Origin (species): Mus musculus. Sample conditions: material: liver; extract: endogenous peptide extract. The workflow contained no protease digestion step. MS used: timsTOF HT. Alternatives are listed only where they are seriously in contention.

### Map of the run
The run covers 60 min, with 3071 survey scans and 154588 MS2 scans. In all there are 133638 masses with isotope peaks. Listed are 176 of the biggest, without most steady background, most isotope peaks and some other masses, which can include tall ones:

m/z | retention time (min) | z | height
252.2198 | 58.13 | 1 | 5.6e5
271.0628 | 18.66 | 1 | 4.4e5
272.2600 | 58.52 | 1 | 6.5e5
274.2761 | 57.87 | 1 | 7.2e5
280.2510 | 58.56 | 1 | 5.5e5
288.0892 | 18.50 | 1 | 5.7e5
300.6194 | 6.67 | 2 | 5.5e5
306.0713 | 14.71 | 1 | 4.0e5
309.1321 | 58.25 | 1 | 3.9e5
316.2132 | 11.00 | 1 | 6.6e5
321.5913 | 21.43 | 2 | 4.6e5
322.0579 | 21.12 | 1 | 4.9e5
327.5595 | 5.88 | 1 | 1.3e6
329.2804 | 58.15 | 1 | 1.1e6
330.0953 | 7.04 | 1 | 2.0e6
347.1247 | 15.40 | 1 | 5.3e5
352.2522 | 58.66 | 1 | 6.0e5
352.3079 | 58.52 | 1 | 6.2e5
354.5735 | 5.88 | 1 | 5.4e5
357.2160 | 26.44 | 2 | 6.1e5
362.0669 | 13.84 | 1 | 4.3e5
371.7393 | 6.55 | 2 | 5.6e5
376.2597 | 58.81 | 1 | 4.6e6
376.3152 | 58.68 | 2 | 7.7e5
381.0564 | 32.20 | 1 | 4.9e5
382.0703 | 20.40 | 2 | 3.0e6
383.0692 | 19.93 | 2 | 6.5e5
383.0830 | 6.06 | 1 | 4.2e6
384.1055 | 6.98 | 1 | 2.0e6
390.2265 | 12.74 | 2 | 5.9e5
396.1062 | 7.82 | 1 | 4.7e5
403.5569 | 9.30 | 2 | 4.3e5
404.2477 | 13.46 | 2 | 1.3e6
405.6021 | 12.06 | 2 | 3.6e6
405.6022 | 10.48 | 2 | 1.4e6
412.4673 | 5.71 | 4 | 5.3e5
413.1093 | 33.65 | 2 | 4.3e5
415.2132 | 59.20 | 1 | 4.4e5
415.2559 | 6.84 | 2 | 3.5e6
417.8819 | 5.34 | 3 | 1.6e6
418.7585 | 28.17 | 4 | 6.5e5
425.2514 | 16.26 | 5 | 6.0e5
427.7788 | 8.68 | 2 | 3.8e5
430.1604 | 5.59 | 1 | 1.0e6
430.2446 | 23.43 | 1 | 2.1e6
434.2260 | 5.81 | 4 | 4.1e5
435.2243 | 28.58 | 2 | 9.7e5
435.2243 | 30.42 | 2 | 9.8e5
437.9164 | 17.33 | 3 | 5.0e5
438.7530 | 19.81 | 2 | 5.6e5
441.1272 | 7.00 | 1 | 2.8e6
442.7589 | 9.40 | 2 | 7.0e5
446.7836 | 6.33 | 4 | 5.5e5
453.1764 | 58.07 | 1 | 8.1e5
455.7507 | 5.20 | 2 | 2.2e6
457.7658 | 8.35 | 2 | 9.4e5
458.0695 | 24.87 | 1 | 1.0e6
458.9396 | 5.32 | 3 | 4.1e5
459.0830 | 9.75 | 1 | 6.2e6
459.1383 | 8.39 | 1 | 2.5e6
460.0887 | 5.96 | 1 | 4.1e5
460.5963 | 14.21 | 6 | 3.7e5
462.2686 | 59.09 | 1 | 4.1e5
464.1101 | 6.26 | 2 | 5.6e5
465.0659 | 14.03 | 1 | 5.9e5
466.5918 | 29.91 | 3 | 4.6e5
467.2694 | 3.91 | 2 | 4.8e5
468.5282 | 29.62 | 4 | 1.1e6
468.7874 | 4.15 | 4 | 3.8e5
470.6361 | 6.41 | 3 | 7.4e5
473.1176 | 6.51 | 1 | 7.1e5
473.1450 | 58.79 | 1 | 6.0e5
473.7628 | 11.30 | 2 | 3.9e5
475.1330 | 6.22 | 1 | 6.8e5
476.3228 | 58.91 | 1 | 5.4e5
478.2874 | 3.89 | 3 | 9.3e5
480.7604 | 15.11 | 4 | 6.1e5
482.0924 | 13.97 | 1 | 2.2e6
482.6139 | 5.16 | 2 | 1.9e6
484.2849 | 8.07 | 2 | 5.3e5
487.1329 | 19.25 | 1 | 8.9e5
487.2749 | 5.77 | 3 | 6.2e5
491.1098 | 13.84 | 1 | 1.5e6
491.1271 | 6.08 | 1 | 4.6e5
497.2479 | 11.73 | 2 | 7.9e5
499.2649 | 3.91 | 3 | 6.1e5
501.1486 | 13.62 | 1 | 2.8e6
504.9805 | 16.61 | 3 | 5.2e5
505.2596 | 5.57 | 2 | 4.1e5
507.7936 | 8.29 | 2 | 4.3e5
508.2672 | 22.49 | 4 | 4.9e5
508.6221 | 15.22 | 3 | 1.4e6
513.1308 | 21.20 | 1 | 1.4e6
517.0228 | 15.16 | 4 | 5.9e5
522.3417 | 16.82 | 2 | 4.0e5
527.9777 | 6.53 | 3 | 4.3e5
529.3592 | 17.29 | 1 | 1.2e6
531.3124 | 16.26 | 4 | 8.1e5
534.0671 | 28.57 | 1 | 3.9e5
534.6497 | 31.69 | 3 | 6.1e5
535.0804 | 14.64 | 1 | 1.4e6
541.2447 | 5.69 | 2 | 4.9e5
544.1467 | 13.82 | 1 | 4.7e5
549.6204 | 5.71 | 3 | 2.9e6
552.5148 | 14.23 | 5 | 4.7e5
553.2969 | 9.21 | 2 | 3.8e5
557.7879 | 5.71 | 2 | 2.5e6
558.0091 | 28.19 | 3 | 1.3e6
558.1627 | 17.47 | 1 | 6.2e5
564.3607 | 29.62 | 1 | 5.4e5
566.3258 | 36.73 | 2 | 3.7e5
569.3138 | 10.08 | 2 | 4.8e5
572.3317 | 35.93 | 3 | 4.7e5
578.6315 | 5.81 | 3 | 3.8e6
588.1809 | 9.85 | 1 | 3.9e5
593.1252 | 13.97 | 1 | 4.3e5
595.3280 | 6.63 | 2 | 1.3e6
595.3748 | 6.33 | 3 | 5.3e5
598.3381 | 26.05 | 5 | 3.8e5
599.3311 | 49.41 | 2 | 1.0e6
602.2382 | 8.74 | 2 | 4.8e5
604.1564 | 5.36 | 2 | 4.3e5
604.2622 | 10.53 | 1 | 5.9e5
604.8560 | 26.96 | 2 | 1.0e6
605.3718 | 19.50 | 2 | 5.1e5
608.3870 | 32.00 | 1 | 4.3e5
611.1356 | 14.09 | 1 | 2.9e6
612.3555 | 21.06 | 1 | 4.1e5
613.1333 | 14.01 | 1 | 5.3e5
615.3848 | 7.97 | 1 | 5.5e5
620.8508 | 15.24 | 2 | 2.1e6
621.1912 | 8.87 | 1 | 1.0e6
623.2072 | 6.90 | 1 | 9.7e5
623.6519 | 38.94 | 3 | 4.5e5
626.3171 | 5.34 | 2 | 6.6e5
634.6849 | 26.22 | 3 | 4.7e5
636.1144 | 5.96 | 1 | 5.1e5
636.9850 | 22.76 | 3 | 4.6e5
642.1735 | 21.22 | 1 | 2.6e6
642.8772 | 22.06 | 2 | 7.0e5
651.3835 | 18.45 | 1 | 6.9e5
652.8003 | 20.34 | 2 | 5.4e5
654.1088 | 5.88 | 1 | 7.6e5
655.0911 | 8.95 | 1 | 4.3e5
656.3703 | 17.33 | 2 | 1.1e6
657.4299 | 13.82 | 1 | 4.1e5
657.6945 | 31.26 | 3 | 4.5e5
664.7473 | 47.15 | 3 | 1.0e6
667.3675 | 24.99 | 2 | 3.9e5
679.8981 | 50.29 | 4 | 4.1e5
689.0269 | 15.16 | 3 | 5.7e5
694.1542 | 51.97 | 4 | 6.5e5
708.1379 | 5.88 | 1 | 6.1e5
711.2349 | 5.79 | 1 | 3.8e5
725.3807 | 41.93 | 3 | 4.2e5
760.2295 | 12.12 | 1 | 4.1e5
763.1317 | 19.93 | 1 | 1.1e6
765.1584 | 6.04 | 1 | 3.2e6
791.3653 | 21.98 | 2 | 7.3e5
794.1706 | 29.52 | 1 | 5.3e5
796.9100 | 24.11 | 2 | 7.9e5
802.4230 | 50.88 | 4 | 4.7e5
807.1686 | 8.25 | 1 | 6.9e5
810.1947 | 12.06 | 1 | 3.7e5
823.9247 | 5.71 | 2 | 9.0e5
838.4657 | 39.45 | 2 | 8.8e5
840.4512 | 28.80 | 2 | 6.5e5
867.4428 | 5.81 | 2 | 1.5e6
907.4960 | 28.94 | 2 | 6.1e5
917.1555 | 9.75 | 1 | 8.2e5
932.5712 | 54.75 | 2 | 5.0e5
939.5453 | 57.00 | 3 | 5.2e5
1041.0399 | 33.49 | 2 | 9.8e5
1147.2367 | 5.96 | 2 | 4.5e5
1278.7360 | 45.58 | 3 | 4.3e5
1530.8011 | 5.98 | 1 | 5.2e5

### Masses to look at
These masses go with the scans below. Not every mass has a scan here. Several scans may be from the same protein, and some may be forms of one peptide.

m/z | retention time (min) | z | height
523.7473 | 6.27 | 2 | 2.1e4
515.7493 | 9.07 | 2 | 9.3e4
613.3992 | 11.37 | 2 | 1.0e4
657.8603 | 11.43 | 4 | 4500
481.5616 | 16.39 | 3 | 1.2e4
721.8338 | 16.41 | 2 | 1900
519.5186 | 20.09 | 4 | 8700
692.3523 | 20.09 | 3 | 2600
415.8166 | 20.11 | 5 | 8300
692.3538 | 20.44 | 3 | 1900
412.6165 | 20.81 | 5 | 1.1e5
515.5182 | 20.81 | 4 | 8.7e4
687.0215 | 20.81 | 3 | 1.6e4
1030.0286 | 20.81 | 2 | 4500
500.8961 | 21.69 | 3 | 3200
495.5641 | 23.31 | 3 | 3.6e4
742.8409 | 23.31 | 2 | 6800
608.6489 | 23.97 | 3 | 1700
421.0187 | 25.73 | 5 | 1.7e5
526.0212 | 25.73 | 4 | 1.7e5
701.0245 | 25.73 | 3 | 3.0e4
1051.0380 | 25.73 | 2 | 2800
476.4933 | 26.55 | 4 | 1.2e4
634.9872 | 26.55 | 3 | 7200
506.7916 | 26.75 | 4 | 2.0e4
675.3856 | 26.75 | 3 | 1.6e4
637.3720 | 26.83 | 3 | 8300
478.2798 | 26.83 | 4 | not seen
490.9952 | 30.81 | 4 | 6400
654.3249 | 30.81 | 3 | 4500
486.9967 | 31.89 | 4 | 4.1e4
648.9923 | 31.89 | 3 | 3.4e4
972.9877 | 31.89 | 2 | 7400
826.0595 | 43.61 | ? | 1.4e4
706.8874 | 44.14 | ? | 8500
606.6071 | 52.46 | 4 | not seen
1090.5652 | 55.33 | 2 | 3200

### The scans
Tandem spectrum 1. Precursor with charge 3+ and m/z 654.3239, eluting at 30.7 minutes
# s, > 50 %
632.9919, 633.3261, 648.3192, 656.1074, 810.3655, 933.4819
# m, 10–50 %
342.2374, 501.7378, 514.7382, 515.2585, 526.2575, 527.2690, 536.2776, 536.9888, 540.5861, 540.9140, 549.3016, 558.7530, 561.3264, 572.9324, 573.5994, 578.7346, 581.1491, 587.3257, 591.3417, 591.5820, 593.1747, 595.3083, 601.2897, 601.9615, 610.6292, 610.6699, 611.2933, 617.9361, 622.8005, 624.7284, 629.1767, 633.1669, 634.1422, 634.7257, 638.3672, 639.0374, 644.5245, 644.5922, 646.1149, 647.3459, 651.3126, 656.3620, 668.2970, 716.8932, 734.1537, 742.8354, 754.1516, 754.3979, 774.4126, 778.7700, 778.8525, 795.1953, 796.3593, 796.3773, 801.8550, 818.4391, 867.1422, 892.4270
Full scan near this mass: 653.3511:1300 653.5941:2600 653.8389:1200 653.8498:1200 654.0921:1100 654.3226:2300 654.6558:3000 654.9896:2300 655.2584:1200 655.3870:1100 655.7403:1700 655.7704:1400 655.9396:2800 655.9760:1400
Proposed peptide: (ac)-M(ox)HHQSVLHSGYFHPLL (prob. 0.60)
Protein: Delta-aminolevulinic acid dehydratase (Alad, P10518), if the peptide is right
Identified fragments: 342.24 y3, 933.48 y8, 514.74 b8^2, 668.30 b11^2, 810.37 b13^2, 801.86 b13-17^2, 648.32 precursor-18^3

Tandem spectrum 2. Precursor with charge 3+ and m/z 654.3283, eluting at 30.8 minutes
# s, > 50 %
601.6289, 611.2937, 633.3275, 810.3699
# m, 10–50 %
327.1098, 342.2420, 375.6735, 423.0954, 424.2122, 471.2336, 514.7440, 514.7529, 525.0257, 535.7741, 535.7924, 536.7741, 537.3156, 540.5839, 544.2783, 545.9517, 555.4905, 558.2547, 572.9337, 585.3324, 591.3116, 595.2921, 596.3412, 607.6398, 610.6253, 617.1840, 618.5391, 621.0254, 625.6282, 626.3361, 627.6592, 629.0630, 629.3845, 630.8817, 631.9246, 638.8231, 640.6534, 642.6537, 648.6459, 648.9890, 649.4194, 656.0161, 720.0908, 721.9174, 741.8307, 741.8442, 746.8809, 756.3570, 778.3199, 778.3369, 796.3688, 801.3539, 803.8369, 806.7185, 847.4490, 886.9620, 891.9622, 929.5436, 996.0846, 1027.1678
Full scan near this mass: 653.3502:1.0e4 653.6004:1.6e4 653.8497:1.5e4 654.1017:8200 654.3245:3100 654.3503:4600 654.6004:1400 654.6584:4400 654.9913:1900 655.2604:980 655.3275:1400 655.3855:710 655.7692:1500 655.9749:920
Proposed peptide: (ac)-M(ox)HHQSVLHSGYFHPLL (prob. 0.90)
Protein: Delta-aminolevulinic acid dehydratase (Alad, P10518)
Identified fragments: 342.24 y3, 535.77 y9^2, 591.31 y15^3, 327.11 b2, 778.34 b6, 514.74 b8^2, 558.25 b9^2, 741.83 b12^2, 810.37 b13^2, 801.35 b13-18^2, 648.65 precursor-17^3

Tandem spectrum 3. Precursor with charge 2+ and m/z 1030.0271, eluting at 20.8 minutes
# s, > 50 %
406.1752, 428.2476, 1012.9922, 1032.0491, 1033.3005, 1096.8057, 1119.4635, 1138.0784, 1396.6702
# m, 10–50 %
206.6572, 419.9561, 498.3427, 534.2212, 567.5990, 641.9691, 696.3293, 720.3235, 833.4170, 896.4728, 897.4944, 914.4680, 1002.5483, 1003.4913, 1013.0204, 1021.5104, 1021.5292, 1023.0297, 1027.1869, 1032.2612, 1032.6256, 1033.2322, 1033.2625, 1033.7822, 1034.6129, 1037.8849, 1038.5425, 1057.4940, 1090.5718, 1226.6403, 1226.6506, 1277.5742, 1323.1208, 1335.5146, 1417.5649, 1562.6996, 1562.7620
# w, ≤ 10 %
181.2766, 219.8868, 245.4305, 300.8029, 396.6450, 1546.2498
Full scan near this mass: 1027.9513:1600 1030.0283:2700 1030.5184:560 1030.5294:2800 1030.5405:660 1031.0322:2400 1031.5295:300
Proposed peptide: MHHQSVLHSGYFHPLLR (prob. 0.90)
Protein: Delta-aminolevulinic acid dehydratase (Alad, P10518)
Identified fragments: 498.34 y4, 1002.55 y8, 1226.64 y10, 534.22 b4, 720.32 b6, 833.42 b7, 1057.49 b9, 1277.57 b11, 1021.51 precursor-17^2

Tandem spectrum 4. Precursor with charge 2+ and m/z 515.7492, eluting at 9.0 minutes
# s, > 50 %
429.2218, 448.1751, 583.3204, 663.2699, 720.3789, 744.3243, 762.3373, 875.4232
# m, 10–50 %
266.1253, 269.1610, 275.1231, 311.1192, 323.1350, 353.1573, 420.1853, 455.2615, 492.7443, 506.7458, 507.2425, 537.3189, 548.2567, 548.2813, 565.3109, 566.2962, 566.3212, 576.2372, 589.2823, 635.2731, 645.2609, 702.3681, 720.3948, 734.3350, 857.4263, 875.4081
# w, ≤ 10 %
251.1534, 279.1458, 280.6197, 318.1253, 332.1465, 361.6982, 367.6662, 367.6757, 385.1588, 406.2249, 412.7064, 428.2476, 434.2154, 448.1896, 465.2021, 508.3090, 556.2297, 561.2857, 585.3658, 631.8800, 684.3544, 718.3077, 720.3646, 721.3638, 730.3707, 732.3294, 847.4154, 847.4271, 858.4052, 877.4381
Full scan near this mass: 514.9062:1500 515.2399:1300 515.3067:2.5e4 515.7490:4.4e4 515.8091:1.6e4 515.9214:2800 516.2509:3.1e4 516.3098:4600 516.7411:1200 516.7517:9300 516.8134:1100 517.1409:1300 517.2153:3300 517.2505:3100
Proposed peptide: (ac)-MHHQSVLH (prob. 0.99)
Protein: Delta-aminolevulinic acid dehydratase (Alad, P10518)
Identified fragments: 269.16 y2, 455.26 y4, 583.32 y5, 720.38 y6, 857.43 y7, 429.22 y7^2, 311.12 b2, 448.18 b3, 576.24 b4, 663.27 b5, 762.34 b6, 875.42 b7, 565.31 y5-18, 566.30 y5-17, 702.37 y6-18, 645.26 b5-18, 323.14 b5-18^2, 744.32 b6-18, 858.41 b7-17, 420.19 a3, 635.27 a5, 847.43 a7, 506.75 precursor-18^2, 507.24 precursor-17^2, 266.13 int. HQ, 275.12 int. HH, 353.16 int. HQS, 428.25 int. QSVL

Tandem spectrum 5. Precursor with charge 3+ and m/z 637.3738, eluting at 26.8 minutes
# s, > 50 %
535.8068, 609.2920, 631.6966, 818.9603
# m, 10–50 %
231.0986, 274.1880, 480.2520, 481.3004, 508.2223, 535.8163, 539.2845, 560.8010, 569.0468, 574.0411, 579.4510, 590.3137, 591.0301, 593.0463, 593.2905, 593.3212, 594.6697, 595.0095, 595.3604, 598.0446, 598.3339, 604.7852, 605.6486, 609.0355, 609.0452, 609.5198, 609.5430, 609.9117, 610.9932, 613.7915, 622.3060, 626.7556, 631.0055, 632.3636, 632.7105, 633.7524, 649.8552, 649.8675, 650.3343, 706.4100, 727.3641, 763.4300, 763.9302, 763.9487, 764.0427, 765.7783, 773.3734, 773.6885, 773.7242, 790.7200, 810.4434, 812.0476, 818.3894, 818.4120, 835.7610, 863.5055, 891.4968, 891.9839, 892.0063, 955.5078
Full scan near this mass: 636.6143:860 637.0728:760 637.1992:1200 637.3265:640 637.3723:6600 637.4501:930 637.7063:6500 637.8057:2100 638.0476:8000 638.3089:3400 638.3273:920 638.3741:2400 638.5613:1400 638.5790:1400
Proposed peptide: KGAKNILDVARQLNDVR (prob. 0.90)
Protein: Porphobilinogen deaminase (Hmbs, P22907)
Identified fragments: 274.19 y2, 535.81 y9^2, 593.32 y10^2, 649.87 y11^2, 706.41 y12^2, 763.43 y13^2, 891.50 y16^2, 594.67 y16^3, 818.96 b15^2, 598.33 y5-18, 727.36 y6-17, 595.36 b6-17, 810.44 b15-17^2, 631.70 precursor-17^3, 595.01 y16^3+i, 763.93 y13^2+i, 892.01 y16^2+i

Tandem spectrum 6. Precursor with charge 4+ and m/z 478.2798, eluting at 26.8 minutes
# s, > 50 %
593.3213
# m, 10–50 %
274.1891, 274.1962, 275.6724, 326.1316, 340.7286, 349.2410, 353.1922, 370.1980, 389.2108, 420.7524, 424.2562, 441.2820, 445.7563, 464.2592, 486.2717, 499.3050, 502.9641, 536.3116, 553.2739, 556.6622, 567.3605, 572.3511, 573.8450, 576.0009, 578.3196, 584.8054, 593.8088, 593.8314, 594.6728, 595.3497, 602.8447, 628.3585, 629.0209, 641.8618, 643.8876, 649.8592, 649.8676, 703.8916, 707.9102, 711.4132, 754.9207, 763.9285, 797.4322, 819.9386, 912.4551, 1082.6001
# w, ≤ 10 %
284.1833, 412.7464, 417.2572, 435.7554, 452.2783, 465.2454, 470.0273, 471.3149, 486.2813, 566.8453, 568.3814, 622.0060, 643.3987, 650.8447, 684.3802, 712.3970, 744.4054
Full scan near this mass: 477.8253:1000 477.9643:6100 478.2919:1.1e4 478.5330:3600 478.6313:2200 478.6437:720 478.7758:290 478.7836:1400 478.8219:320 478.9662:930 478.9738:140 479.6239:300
The same neutral mass as scan 5, in a different charge state and at about the same time. Recurring here: that scan's y2, y10^2, y11^2 and y16^3.
Proposed peptide: KGAKNILDVARQLNDVR (prob. 0.99)
Protein: Porphobilinogen deaminase (Hmbs, P22907)
Identified fragments: 274.19 y2, 389.21 y3, 744.41 y6, 486.27 y8^2, 593.32 y10^2, 649.86 y11^2, 594.67 y16^3, 499.31 b5, 420.75 b8^2, 584.81 y10-17^2, 754.92 y13-17^2, 595.35 b6-17

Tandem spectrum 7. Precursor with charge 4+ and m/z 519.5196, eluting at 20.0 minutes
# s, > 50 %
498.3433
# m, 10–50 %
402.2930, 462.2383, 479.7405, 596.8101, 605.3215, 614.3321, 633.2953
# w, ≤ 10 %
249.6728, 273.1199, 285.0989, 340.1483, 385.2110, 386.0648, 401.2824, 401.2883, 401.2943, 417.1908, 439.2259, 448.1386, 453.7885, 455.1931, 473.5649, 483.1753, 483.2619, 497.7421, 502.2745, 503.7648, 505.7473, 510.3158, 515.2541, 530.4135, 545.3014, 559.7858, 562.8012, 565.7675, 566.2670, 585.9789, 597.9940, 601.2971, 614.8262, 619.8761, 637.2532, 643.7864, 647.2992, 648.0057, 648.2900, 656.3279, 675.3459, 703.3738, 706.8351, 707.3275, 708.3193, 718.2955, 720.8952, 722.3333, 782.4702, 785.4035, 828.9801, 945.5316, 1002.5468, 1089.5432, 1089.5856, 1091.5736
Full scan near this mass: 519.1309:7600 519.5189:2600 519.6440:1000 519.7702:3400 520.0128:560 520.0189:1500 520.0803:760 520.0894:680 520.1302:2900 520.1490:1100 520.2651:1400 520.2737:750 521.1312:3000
Proposed peptide: M(ox)HHQSVLHSGYFHPLLR (prob. 0.98)
Protein: Delta-aminolevulinic acid dehydratase (Alad, P10518)
Identified fragments: 401.29 y3, 498.34 y4, 249.67 y4^2, 782.47 y6, 945.53 y7, 1002.55 y8, 1089.59 y9, 545.30 y9^2, 285.10 b2, 637.25 b5, 565.77 b10^2, 647.30 b11^2, 605.32 y10-17^2, 718.30 b6-18, 785.40 b7-64, 515.25 precursor-17^4, 455.19 int. SGYF, 566.27 b10^2+i

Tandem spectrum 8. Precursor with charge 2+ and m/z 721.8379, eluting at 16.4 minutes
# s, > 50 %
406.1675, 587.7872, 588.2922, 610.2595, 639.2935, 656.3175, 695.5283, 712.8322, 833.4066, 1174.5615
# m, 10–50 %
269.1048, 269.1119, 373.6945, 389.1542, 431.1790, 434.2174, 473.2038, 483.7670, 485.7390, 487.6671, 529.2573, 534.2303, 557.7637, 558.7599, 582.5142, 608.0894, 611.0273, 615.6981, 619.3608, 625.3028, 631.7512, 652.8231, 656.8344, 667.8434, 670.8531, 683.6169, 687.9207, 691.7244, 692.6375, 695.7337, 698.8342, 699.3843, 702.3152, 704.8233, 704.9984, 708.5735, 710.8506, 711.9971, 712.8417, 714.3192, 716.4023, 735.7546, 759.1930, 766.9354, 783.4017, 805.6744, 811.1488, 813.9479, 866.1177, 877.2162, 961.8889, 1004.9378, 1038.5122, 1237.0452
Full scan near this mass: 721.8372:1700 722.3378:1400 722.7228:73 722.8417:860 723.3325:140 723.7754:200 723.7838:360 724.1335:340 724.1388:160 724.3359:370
Relative to scan 3, the neutral mass is about 616.38 Da lighter. Recurring here: scan 3's b4 and b7. Shifted by that mass: that scan's y10 to 610.26 (y5 here).
Proposed peptide: MHHQSVLHSGYF (prob. 0.99)
Protein: Delta-aminolevulinic acid dehydratase (Alad, P10518)
Identified fragments: 473.20 y4, 610.26 y5, 1174.56 y10, 587.79 y10^2, 656.32 y11^2, 269.10 b2, 406.17 b3, 534.23 b4, 833.41 b7, 485.74 b8^2, 529.26 b9^2, 557.76 b10^2, 639.29 b11^2, 702.32 b6-18, 712.83 precursor-18^2, 588.29 y10^2+i

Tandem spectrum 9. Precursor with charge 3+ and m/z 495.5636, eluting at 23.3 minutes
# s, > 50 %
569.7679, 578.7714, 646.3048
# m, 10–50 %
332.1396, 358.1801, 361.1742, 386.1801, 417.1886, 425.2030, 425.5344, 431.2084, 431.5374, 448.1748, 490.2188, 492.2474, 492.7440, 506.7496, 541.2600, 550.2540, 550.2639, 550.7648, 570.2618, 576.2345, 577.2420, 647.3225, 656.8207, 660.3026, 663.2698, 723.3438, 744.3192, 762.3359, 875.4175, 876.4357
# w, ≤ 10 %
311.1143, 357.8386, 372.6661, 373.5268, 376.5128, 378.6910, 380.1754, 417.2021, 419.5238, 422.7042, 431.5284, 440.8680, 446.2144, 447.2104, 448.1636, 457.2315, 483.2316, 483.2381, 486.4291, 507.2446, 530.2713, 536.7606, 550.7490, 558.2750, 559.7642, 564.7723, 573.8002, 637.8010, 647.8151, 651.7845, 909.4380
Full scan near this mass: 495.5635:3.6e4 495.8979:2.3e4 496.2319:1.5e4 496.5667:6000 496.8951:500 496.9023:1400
Relative to scan 8, the neutral mass is about 42.01 Da heavier. Moved by the same mass, divided by the ion's charge: that scan's b2 to 311.11, b3 to 448.17, b4 to 576.23, b7 to 875.42, b8^2 to 506.75.
Proposed peptide: (ac)-MHHQSVLHSGYF (prob. 0.99)
Protein: Delta-aminolevulinic acid dehydratase (Alad, P10518)
Identified fragments: 723.34 y6, 909.44 y8, 311.11 b2, 448.17 b3, 576.23 b4, 663.27 b5, 332.14 b5^2, 762.34 b6, 875.42 b7, 506.75 b8^2, 550.25 b9^2, 578.77 b10^2, 660.30 b11^2, 446.21 y8-18^2, 647.32 y11-18^2, 744.32 b6-18, 372.67 b6-18^2, 541.26 b9-18^2, 569.77 b10-18^2, 570.26 b10-17^2, 651.78 b11-17^2, 490.22 int. HHQS

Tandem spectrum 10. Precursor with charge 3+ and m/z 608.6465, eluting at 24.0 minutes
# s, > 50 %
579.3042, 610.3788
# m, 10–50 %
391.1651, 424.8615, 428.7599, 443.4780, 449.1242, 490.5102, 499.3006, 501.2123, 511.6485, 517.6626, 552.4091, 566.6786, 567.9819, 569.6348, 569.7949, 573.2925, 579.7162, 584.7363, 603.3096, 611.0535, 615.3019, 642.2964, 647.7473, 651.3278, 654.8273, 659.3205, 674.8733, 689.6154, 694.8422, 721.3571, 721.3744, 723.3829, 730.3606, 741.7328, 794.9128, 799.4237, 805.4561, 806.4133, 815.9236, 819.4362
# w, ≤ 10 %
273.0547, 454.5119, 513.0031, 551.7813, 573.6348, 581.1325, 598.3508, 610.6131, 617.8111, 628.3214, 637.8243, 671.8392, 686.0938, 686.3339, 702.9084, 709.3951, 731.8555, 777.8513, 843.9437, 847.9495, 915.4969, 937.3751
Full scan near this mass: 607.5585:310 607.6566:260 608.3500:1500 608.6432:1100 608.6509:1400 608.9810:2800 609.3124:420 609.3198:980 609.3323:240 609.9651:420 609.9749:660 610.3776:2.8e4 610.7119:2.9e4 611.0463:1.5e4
Proposed peptide: HGLGNRVSVMSYSAKFA (prob. 0.90)
Protein: Delta-aminolevulinic acid dehydratase (Alad, P10518)
Identified fragments: 843.94 y16^2, 569.79 b11^2, 651.33 b12^2, 694.84 b13^2, 730.36 b14^2, 721.37 y13-18^2, 686.33 b13-17^2, 721.36 b14-18^2

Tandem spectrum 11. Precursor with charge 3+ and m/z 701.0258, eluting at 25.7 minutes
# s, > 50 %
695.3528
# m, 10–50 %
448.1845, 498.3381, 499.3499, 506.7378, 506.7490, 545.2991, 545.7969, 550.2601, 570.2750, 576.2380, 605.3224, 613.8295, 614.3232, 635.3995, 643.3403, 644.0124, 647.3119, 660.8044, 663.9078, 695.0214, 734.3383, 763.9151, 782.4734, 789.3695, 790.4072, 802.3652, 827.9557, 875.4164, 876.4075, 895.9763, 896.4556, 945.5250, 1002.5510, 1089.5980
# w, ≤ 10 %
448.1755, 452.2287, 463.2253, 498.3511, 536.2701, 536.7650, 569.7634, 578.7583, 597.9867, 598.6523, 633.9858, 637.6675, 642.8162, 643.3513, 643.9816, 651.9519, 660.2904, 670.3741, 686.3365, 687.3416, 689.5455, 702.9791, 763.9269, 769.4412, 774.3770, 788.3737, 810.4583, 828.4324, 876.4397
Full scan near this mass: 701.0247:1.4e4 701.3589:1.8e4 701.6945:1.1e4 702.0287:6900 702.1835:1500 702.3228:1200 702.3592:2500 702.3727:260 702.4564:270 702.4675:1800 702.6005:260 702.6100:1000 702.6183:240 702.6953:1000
Against scan 3, the neutral mass is about 42.02 Da heavier. The peaks in common include that scan's y4 and y8. Shifted by that mass: that scan's b4 to 576.24, b7 to 875.42.
Proposed peptide: (ac)-MHHQSVLHSGYFHPLLR (prob. 0.99)
Protein: Delta-aminolevulinic acid dehydratase (Alad, P10518)
Identified fragments: 498.34 y4, 635.40 y5, 782.47 y6, 945.53 y7, 1002.55 y8, 1089.60 y9, 545.30 y9^2, 613.83 y10^2, 670.37 y11^2, 895.98 y15^2, 643.34 y16^3, 448.18 b3, 576.24 b4, 875.42 b7, 506.74 b8^2, 550.26 b9^2, 578.76 b10^2, 660.29 b11^2, 802.37 b13^2, 605.32 y10-17^2, 569.76 b10-18^2, 695.02 precursor-18^3, 695.35 precursor-17^3, 452.23 int. HQSV, 545.80 y9^2+i

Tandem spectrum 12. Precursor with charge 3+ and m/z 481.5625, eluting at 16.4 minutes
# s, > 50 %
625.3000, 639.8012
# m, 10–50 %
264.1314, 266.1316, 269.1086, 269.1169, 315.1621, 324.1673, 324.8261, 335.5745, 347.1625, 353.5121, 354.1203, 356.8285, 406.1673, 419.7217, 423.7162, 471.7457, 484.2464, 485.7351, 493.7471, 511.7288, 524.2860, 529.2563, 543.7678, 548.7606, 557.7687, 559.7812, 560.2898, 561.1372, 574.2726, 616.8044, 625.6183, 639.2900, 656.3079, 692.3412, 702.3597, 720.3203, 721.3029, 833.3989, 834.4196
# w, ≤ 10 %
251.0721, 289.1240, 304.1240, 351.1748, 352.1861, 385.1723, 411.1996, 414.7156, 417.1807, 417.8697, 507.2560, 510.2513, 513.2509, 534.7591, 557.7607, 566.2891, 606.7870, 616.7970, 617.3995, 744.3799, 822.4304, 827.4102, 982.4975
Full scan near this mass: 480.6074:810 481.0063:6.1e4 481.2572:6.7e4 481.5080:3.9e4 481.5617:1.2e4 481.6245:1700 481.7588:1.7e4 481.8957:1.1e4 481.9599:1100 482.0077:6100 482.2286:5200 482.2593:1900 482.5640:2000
Same neutral mass as scan 8, in a different charge state and at about the same time. Shared peaks include scan 8's b2, b3, b7, b8^2, b9^2, b10^2, b11^2 and y11^2.
Proposed peptide: MHHQSVLHSGYF (prob. 0.99)
Protein: Delta-aminolevulinic acid dehydratase (Alad, P10518)
Identified fragments: 822.43 y7, 656.31 y11^2, 269.11 b2, 406.17 b3, 720.32 b6, 833.40 b7, 485.74 b8^2, 529.26 b9^2, 557.76 b10^2, 639.29 b11^2, 510.25 y9-18^2, 548.76 b10-18^2, 315.16 int. QSV

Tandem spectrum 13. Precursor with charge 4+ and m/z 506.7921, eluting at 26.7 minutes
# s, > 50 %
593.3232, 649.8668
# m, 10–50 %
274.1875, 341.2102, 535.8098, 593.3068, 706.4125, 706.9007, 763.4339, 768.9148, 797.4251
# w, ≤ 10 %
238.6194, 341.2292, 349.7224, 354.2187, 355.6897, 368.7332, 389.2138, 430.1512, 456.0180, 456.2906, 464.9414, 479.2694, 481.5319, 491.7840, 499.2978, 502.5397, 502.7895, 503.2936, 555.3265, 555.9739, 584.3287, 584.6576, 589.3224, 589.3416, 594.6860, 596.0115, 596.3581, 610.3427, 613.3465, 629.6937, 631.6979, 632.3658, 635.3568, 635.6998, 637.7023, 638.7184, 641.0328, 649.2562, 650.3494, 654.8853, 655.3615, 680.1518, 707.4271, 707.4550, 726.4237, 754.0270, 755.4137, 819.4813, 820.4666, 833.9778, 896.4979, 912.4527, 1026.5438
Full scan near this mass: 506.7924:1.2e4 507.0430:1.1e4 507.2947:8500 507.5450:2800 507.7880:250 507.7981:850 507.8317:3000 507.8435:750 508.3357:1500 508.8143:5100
Compared with scan 5, the neutral mass is about 114.04 Da heavier. Shared peaks include that scan's y2, y9^2, y10^2, y11^2, y12^2 and y13^2.
Proposed peptide: NKGAKNILDVARQLNDVR (prob. 0.90)
Protein: Porphobilinogen deaminase (Hmbs, P22907)
Identified fragments: 274.19 y2, 389.21 y3, 535.81 y9^2, 593.32 y10^2, 649.87 y11^2, 706.41 y12^2, 763.43 y13^2, 499.30 b5, 613.35 b6, 726.42 b7, 584.33 b16^3, 632.37 b12-17^2, 502.54 precursor-17^4, 502.79 precursor-17^4+i, 584.66 b16^3+i

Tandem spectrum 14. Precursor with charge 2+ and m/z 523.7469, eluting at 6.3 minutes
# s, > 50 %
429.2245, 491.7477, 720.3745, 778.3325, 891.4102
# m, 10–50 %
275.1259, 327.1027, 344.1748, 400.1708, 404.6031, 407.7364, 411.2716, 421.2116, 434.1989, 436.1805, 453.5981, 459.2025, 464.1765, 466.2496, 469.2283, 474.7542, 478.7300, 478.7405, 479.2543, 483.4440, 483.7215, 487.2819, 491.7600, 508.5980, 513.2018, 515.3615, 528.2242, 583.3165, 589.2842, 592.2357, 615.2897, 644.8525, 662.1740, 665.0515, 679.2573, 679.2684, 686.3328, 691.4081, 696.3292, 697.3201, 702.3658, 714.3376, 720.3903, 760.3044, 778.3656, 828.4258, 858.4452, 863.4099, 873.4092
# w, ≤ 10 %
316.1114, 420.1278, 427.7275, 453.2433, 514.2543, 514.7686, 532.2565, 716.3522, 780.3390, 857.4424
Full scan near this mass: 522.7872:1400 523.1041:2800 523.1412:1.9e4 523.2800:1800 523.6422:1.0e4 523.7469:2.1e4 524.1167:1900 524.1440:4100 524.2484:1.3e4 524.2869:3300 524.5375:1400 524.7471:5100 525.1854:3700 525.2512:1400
Compared with scan 4, this peptide measures about 16.00 Da heavier. Recurring here: scan 4's y5, y6, y7 and y7^2. Shifted by that mass: that scan's b3 to 464.18, b4 to 592.24, b5 to 679.26, b6 to 778.33, b7 to 891.41.
Proposed peptide: (ac)-M(ox)HHQSVLH (prob. 0.99)
Protein: Delta-aminolevulinic acid dehydratase (Alad, P10518)
Identified fragments: 583.32 y5, 720.37 y6, 857.44 y7, 429.22 y7^2, 464.18 b3, 592.24 b4, 679.26 b5, 778.33 b6, 891.41 b7, 702.37 y6-18, 400.17 b3-64, 714.34 b6-64, 760.30 b6-18, 873.41 b7-18, 436.18 a3, 491.75 precursor-64^2

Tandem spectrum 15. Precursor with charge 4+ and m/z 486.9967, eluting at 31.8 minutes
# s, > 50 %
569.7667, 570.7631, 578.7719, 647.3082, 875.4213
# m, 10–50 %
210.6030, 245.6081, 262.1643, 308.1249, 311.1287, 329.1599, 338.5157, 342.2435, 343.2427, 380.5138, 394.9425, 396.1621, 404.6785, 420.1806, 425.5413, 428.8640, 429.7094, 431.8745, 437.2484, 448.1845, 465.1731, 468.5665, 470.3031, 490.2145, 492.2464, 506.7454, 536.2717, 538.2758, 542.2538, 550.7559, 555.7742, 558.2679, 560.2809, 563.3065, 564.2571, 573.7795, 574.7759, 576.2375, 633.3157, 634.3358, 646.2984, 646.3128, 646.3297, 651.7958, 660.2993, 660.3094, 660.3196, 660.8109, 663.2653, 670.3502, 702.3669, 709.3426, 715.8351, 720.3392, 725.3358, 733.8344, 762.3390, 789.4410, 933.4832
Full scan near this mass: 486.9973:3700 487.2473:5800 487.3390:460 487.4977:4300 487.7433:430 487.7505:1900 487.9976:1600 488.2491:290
Compared with scan 2, the neutral mass is about 16.01 Da lighter. Shared peaks include that scan's y3. Shifted by that mass, divided by the ion's charge: scan 2's b6 to 762.34, b8^2 to 506.75, b12^2 to 733.83.
Proposed peptide: (ac)-MHHQSVLHSGYFHPLL (prob. 0.99)
Protein: Delta-aminolevulinic acid dehydratase (Alad, P10518)
Identified fragments: 342.24 y3, 789.44 y6, 933.48 y8, 448.18 b3, 576.24 b4, 663.27 b5, 762.34 b6, 875.42 b7, 506.75 b8^2, 578.77 b10^2, 660.30 b11^2, 733.83 b12^2, 569.77 b10-18^2, 651.80 b11-17^2, 725.34 b12-17^2, 420.18 a3, 308.12 int. SGY, 490.21 int. HHQS

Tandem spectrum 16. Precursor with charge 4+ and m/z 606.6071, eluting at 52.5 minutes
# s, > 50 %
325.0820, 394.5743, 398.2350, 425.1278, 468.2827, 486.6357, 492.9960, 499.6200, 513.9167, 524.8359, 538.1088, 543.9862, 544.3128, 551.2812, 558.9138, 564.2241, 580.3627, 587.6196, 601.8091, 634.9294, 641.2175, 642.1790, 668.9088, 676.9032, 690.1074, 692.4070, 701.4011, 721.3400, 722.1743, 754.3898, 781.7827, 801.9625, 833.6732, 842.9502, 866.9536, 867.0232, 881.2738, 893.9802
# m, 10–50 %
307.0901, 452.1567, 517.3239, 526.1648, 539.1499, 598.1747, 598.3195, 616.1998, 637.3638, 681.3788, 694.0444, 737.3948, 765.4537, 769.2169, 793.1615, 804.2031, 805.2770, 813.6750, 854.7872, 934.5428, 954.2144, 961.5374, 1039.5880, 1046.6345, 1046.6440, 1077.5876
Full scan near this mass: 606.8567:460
Proposed peptide: KHLEIAIQLLPEEPLLYYLK (prob. 0.60)
Protein: Regulator of microtubule dynamics protein 2 (Rmdn2, Q8BSE0), if the peptide is right
Identified fragments: 692.41 b6, 1046.63 b9, 580.36 b10^2, 398.24 y6-17^2

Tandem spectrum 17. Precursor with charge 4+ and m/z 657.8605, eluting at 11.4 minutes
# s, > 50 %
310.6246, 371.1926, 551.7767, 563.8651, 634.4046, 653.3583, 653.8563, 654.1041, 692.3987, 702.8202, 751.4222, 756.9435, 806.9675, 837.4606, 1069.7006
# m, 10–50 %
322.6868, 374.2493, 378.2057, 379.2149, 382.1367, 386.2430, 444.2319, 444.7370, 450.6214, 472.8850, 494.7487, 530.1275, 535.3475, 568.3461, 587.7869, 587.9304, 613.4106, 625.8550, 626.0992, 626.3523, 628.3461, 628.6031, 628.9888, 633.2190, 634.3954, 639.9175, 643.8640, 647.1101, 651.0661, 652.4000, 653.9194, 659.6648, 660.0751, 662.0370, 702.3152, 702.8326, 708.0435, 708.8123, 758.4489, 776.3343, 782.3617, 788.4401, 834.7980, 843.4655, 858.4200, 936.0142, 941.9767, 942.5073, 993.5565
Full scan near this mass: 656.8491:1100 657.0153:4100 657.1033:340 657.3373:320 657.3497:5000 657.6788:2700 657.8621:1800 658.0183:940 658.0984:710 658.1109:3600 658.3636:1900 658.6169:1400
Proposed peptide: GAHIKHNEETGDNVGPLIIKKKET (prob. 0.99)
Protein: CDGSH iron-sulfur domain-containing protein 1 (Cisd1, Q91WS0)
Identified fragments: 1069.70 y9, 535.35 y9^2, 563.87 y10^2, 806.97 y15^2, 936.01 y17^2, 708.04 y19^3, 788.44 y21^3, 379.21 b4, 322.69 b6^2, 444.23 b8^2, 587.79 b11^2, 702.32 b13^2, 941.98 b18^2, 751.42 b21^3, 626.35 b6-18, 371.19 b7-17^2, 653.36 precursor-18^4, 386.24 int. KKE, 702.82 b13^2+i

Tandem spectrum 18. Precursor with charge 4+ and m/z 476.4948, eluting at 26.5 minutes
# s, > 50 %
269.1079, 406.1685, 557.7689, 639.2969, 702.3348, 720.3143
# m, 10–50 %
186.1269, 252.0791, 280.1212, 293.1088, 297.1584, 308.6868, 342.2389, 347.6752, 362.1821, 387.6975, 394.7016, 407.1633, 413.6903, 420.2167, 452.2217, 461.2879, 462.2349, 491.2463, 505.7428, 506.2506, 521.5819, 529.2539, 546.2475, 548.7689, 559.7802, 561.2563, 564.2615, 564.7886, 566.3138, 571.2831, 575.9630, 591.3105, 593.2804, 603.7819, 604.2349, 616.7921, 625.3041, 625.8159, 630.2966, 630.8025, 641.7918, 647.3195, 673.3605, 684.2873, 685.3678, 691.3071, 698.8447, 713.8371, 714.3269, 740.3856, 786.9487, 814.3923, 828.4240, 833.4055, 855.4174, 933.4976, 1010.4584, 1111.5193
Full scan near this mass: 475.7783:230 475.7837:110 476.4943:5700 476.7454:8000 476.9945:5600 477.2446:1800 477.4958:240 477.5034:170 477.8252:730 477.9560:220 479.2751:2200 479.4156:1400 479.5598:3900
Compared with scan 15, the neutral mass is about 42.01 Da lighter. Shared peaks include scan 15's y3 and y8. Moved by the same mass, divided by the ion's charge: scan 15's b3 to 406.17, b6 to 720.31, b7 to 833.41, b10^2 to 557.77, b11^2 to 639.30.
Proposed peptide: MHHQSVLHSGYFHPLL (prob. 0.99)
Protein: Delta-aminolevulinic acid dehydratase (Alad, P10518)
Identified fragments: 342.24 y3, 933.50 y8, 685.37 y12^2, 591.31 y15^3, 269.11 b2, 406.17 b3, 720.31 b6, 833.41 b7, 529.25 b9^2, 557.77 b10^2, 639.30 b11^2, 461.29 y4-18, 740.39 y13-18^2, 604.23 b5-17, 548.77 b10-18^2, 630.30 b11-18^2, 630.80 b11-18^2+i

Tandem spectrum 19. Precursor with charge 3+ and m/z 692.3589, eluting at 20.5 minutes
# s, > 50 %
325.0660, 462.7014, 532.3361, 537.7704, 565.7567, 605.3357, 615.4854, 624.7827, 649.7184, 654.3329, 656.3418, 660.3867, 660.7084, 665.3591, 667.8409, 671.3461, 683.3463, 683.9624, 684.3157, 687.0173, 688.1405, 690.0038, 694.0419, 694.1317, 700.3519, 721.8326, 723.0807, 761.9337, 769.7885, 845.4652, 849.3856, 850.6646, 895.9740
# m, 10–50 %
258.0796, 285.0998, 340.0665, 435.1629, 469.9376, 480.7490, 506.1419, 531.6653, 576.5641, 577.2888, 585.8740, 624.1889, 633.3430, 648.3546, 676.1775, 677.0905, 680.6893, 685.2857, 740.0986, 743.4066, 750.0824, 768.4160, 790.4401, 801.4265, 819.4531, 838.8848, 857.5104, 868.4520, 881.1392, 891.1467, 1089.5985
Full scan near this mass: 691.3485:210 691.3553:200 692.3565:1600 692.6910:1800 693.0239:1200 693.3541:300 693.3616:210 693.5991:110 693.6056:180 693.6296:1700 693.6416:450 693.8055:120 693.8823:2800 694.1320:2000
Proposed peptide: M(ox)HHQSVLHSGYFHPLLR (prob. 0.45) or YSSSTLPAPPRGGSPLTTTQG (prob. 0.10)
Different peptides fit this precursor.
Protein: Delta-aminolevulinic acid dehydratase (Alad, P10518), if the peptide is right
Identified fragments (best match): 1089.60 y9, 895.97 y15^2, 285.10 b2, 565.76 b10^2

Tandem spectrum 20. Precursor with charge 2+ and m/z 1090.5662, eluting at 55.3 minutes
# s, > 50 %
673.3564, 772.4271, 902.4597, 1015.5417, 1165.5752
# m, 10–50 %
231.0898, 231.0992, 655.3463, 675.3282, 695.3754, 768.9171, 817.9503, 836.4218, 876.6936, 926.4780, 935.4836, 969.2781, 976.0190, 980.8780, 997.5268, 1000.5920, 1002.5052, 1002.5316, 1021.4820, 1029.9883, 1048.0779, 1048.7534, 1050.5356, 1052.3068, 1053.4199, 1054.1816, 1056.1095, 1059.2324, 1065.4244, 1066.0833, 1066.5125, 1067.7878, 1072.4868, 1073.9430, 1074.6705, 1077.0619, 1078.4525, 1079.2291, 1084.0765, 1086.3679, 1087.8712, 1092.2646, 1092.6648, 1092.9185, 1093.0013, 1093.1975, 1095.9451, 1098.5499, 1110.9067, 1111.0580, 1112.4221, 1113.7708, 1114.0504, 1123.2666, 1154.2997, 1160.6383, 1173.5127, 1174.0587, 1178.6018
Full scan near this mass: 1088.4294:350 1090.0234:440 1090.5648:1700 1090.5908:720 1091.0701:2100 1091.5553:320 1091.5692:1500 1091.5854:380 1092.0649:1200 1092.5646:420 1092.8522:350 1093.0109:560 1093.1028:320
Proposed peptide: AASTVSASNLIYPIFVTDVPD (prob. 0.30)
Protein: Delta-aminolevulinic acid dehydratase (Alad, P10518), if the peptide is right
Identified fragments: 231.10 y2, 1002.51 y9, 1165.58 y10, 675.33 b8, 902.46 b10, 1015.54 b11, 1178.60 b12, 997.53 b11-18, 673.36 int. PIFVTD

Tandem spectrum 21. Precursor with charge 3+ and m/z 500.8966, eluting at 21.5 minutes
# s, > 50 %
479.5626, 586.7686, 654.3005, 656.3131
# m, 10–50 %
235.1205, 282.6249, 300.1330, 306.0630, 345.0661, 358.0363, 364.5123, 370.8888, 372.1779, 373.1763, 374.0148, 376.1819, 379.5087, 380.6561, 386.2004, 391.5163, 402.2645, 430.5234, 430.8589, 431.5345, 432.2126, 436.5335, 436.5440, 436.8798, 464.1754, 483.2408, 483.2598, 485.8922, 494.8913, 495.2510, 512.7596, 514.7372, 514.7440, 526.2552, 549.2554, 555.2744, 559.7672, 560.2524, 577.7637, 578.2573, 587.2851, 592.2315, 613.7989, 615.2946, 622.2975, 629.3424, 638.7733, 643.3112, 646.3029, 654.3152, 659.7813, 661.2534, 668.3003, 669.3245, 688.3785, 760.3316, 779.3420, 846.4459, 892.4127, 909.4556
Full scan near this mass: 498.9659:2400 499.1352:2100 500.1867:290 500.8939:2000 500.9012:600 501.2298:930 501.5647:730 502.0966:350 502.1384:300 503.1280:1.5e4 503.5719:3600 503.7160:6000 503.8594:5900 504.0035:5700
Relative to scan 9, this peptide measures about 16.00 Da heavier. Shared peaks include scan 9's y8. Moved by the same mass, divided by the ion's charge: scan 9's b3 to 464.18, b4 to 592.23, b8^2 to 514.74, b10^2 to 586.77, b11^2 to 668.30.
Proposed peptide: (ac)-M(ox)HHQSVLHSGYF (prob. 0.99)
Protein: Delta-aminolevulinic acid dehydratase (Alad, P10518)
Identified fragments: 909.46 y8, 656.31 y11^2, 464.18 b3, 592.23 b4, 514.74 b8^2, 586.77 b10^2, 668.30 b11^2, 661.25 b5-18, 760.33 b6-18, 380.66 b6-18^2, 549.26 b9-18^2, 577.76 b10-18^2, 578.26 b10-17^2, 659.78 b11-17^2, 479.56 precursor-64^3, 494.89 precursor-18^3

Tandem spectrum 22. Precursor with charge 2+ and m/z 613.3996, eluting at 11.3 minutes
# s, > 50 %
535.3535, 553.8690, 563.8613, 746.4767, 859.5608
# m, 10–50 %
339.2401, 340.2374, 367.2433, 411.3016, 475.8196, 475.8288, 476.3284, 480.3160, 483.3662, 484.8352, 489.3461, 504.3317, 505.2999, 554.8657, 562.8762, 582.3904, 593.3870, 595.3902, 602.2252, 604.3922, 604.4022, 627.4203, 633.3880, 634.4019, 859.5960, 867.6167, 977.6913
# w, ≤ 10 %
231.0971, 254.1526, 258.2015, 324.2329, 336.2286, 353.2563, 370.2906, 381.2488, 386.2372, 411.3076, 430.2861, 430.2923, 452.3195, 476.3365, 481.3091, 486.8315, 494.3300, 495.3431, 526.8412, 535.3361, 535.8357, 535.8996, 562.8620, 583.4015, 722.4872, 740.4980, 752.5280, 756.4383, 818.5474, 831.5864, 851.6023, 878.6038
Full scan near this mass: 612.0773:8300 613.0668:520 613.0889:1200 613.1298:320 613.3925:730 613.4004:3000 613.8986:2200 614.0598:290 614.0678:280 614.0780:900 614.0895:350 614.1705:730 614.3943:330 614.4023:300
Proposed peptide: VGPLIIKKKET (prob. 0.99)
Protein: CDGSH iron-sulfur domain-containing protein 1 (Cisd1, Q91WS0)
Identified fragments: 505.30 y4, 633.39 y5, 746.48 y6, 859.56 y7, 430.29 y7^2, 486.83 y8^2, 535.35 y9^2, 563.86 y10^2, 254.15 b3, 480.32 b5, 977.69 b9, 489.35 b9^2, 553.87 b10^2, 231.10 y2-18, 526.84 y9-17^2, 554.87 y10-18^2, 831.59 b8-18, 604.39 precursor-18^2, 381.25 int. GPLI, 386.24 int. KKE, 483.37 int. IIKK

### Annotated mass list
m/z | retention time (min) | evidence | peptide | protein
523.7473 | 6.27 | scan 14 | (ac)-M(ox)HHQSVLH | Alad
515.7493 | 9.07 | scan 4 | (ac)-MHHQSVLH | Alad
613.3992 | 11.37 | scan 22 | VGPLIIKKKET | Cisd1
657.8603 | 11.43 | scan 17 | GAHIKHNEETGDNVGPLIIKKKET | Cisd1
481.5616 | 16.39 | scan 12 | MHHQSVLHSGYF | Alad
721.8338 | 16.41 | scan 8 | MHHQSVLHSGYF | Alad
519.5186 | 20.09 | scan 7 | M(ox)HHQSVLHSGYFHPLLR | Alad
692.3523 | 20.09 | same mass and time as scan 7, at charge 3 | M(ox)HHQSVLHSGYFHPLLR | Alad
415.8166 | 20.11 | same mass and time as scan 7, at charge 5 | M(ox)HHQSVLHSGYFHPLLR | Alad
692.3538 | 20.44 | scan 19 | M(ox)HHQSVLHSGYFHPLLR (only a guess) | Alad, if the peptide is right
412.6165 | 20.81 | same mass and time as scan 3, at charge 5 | MHHQSVLHSGYFHPLLR | Alad
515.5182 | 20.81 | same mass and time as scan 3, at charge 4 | MHHQSVLHSGYFHPLLR | Alad
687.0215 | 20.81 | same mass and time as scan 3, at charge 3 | MHHQSVLHSGYFHPLLR | Alad
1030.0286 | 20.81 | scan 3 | MHHQSVLHSGYFHPLLR | Alad
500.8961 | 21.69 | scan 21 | (ac)-M(ox)HHQSVLHSGYF | Alad
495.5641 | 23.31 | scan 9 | (ac)-MHHQSVLHSGYF | Alad
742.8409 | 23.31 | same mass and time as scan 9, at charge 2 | (ac)-MHHQSVLHSGYF | Alad
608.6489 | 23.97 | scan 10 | HGLGNRVSVMSYSAKFA | Alad
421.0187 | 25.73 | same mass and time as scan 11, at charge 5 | (ac)-MHHQSVLHSGYFHPLLR | Alad
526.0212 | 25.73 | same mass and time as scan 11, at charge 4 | (ac)-MHHQSVLHSGYFHPLLR | Alad
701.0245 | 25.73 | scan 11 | (ac)-MHHQSVLHSGYFHPLLR | Alad
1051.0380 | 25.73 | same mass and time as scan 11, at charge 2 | (ac)-MHHQSVLHSGYFHPLLR | Alad
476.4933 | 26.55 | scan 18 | MHHQSVLHSGYFHPLL | Alad
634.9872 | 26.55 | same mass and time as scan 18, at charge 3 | MHHQSVLHSGYFHPLL | Alad
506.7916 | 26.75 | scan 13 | NKGAKNILDVARQLNDVR | Hmbs
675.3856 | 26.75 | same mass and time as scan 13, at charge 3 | NKGAKNILDVARQLNDVR | Hmbs
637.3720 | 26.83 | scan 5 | KGAKNILDVARQLNDVR | Hmbs
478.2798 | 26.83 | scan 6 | KGAKNILDVARQLNDVR | Hmbs
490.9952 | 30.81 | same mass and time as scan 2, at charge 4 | (ac)-M(ox)HHQSVLHSGYFHPLL | Alad
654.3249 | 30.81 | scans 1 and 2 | (ac)-M(ox)HHQSVLHSGYFHPLL | Alad
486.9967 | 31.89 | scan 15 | (ac)-MHHQSVLHSGYFHPLL | Alad
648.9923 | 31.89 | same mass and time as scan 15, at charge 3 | (ac)-MHHQSVLHSGYFHPLL | Alad
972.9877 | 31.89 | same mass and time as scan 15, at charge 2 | (ac)-MHHQSVLHSGYFHPLL | Alad
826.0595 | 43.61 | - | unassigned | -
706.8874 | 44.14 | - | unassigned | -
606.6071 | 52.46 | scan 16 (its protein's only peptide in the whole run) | KHLEIAIQLLPEEPLLYYLK (uncertain) | Rmdn2, if the peptide is right (rests on one peptide)
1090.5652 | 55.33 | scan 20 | AASTVSASNLIYPIFVTDVPD (only a guess) | Alad, if the peptide is right

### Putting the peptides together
- Scans 2, 3, 4, 7, 8, 9, 10, 11, 12, 14, 15, 18 and 21: 5 peptides of Delta-aminolevulinic acid dehydratase (Alad, P10518). These scans cover residues 1-17 and 185-201 of its 330 residues. Scans 1, 19 and 20 may belong here too.
- Scans 5, 6 and 13: 2 peptides of Porphobilinogen deaminase (Hmbs, P22907). These scans cover residues 344-361 of its 361 residues.
- Scans 17 and 22: 2 peptides of CDGSH iron-sulfur domain-containing protein 1 (Cisd1, Q91WS0). These scans cover residues 85-108 of its 108 residues.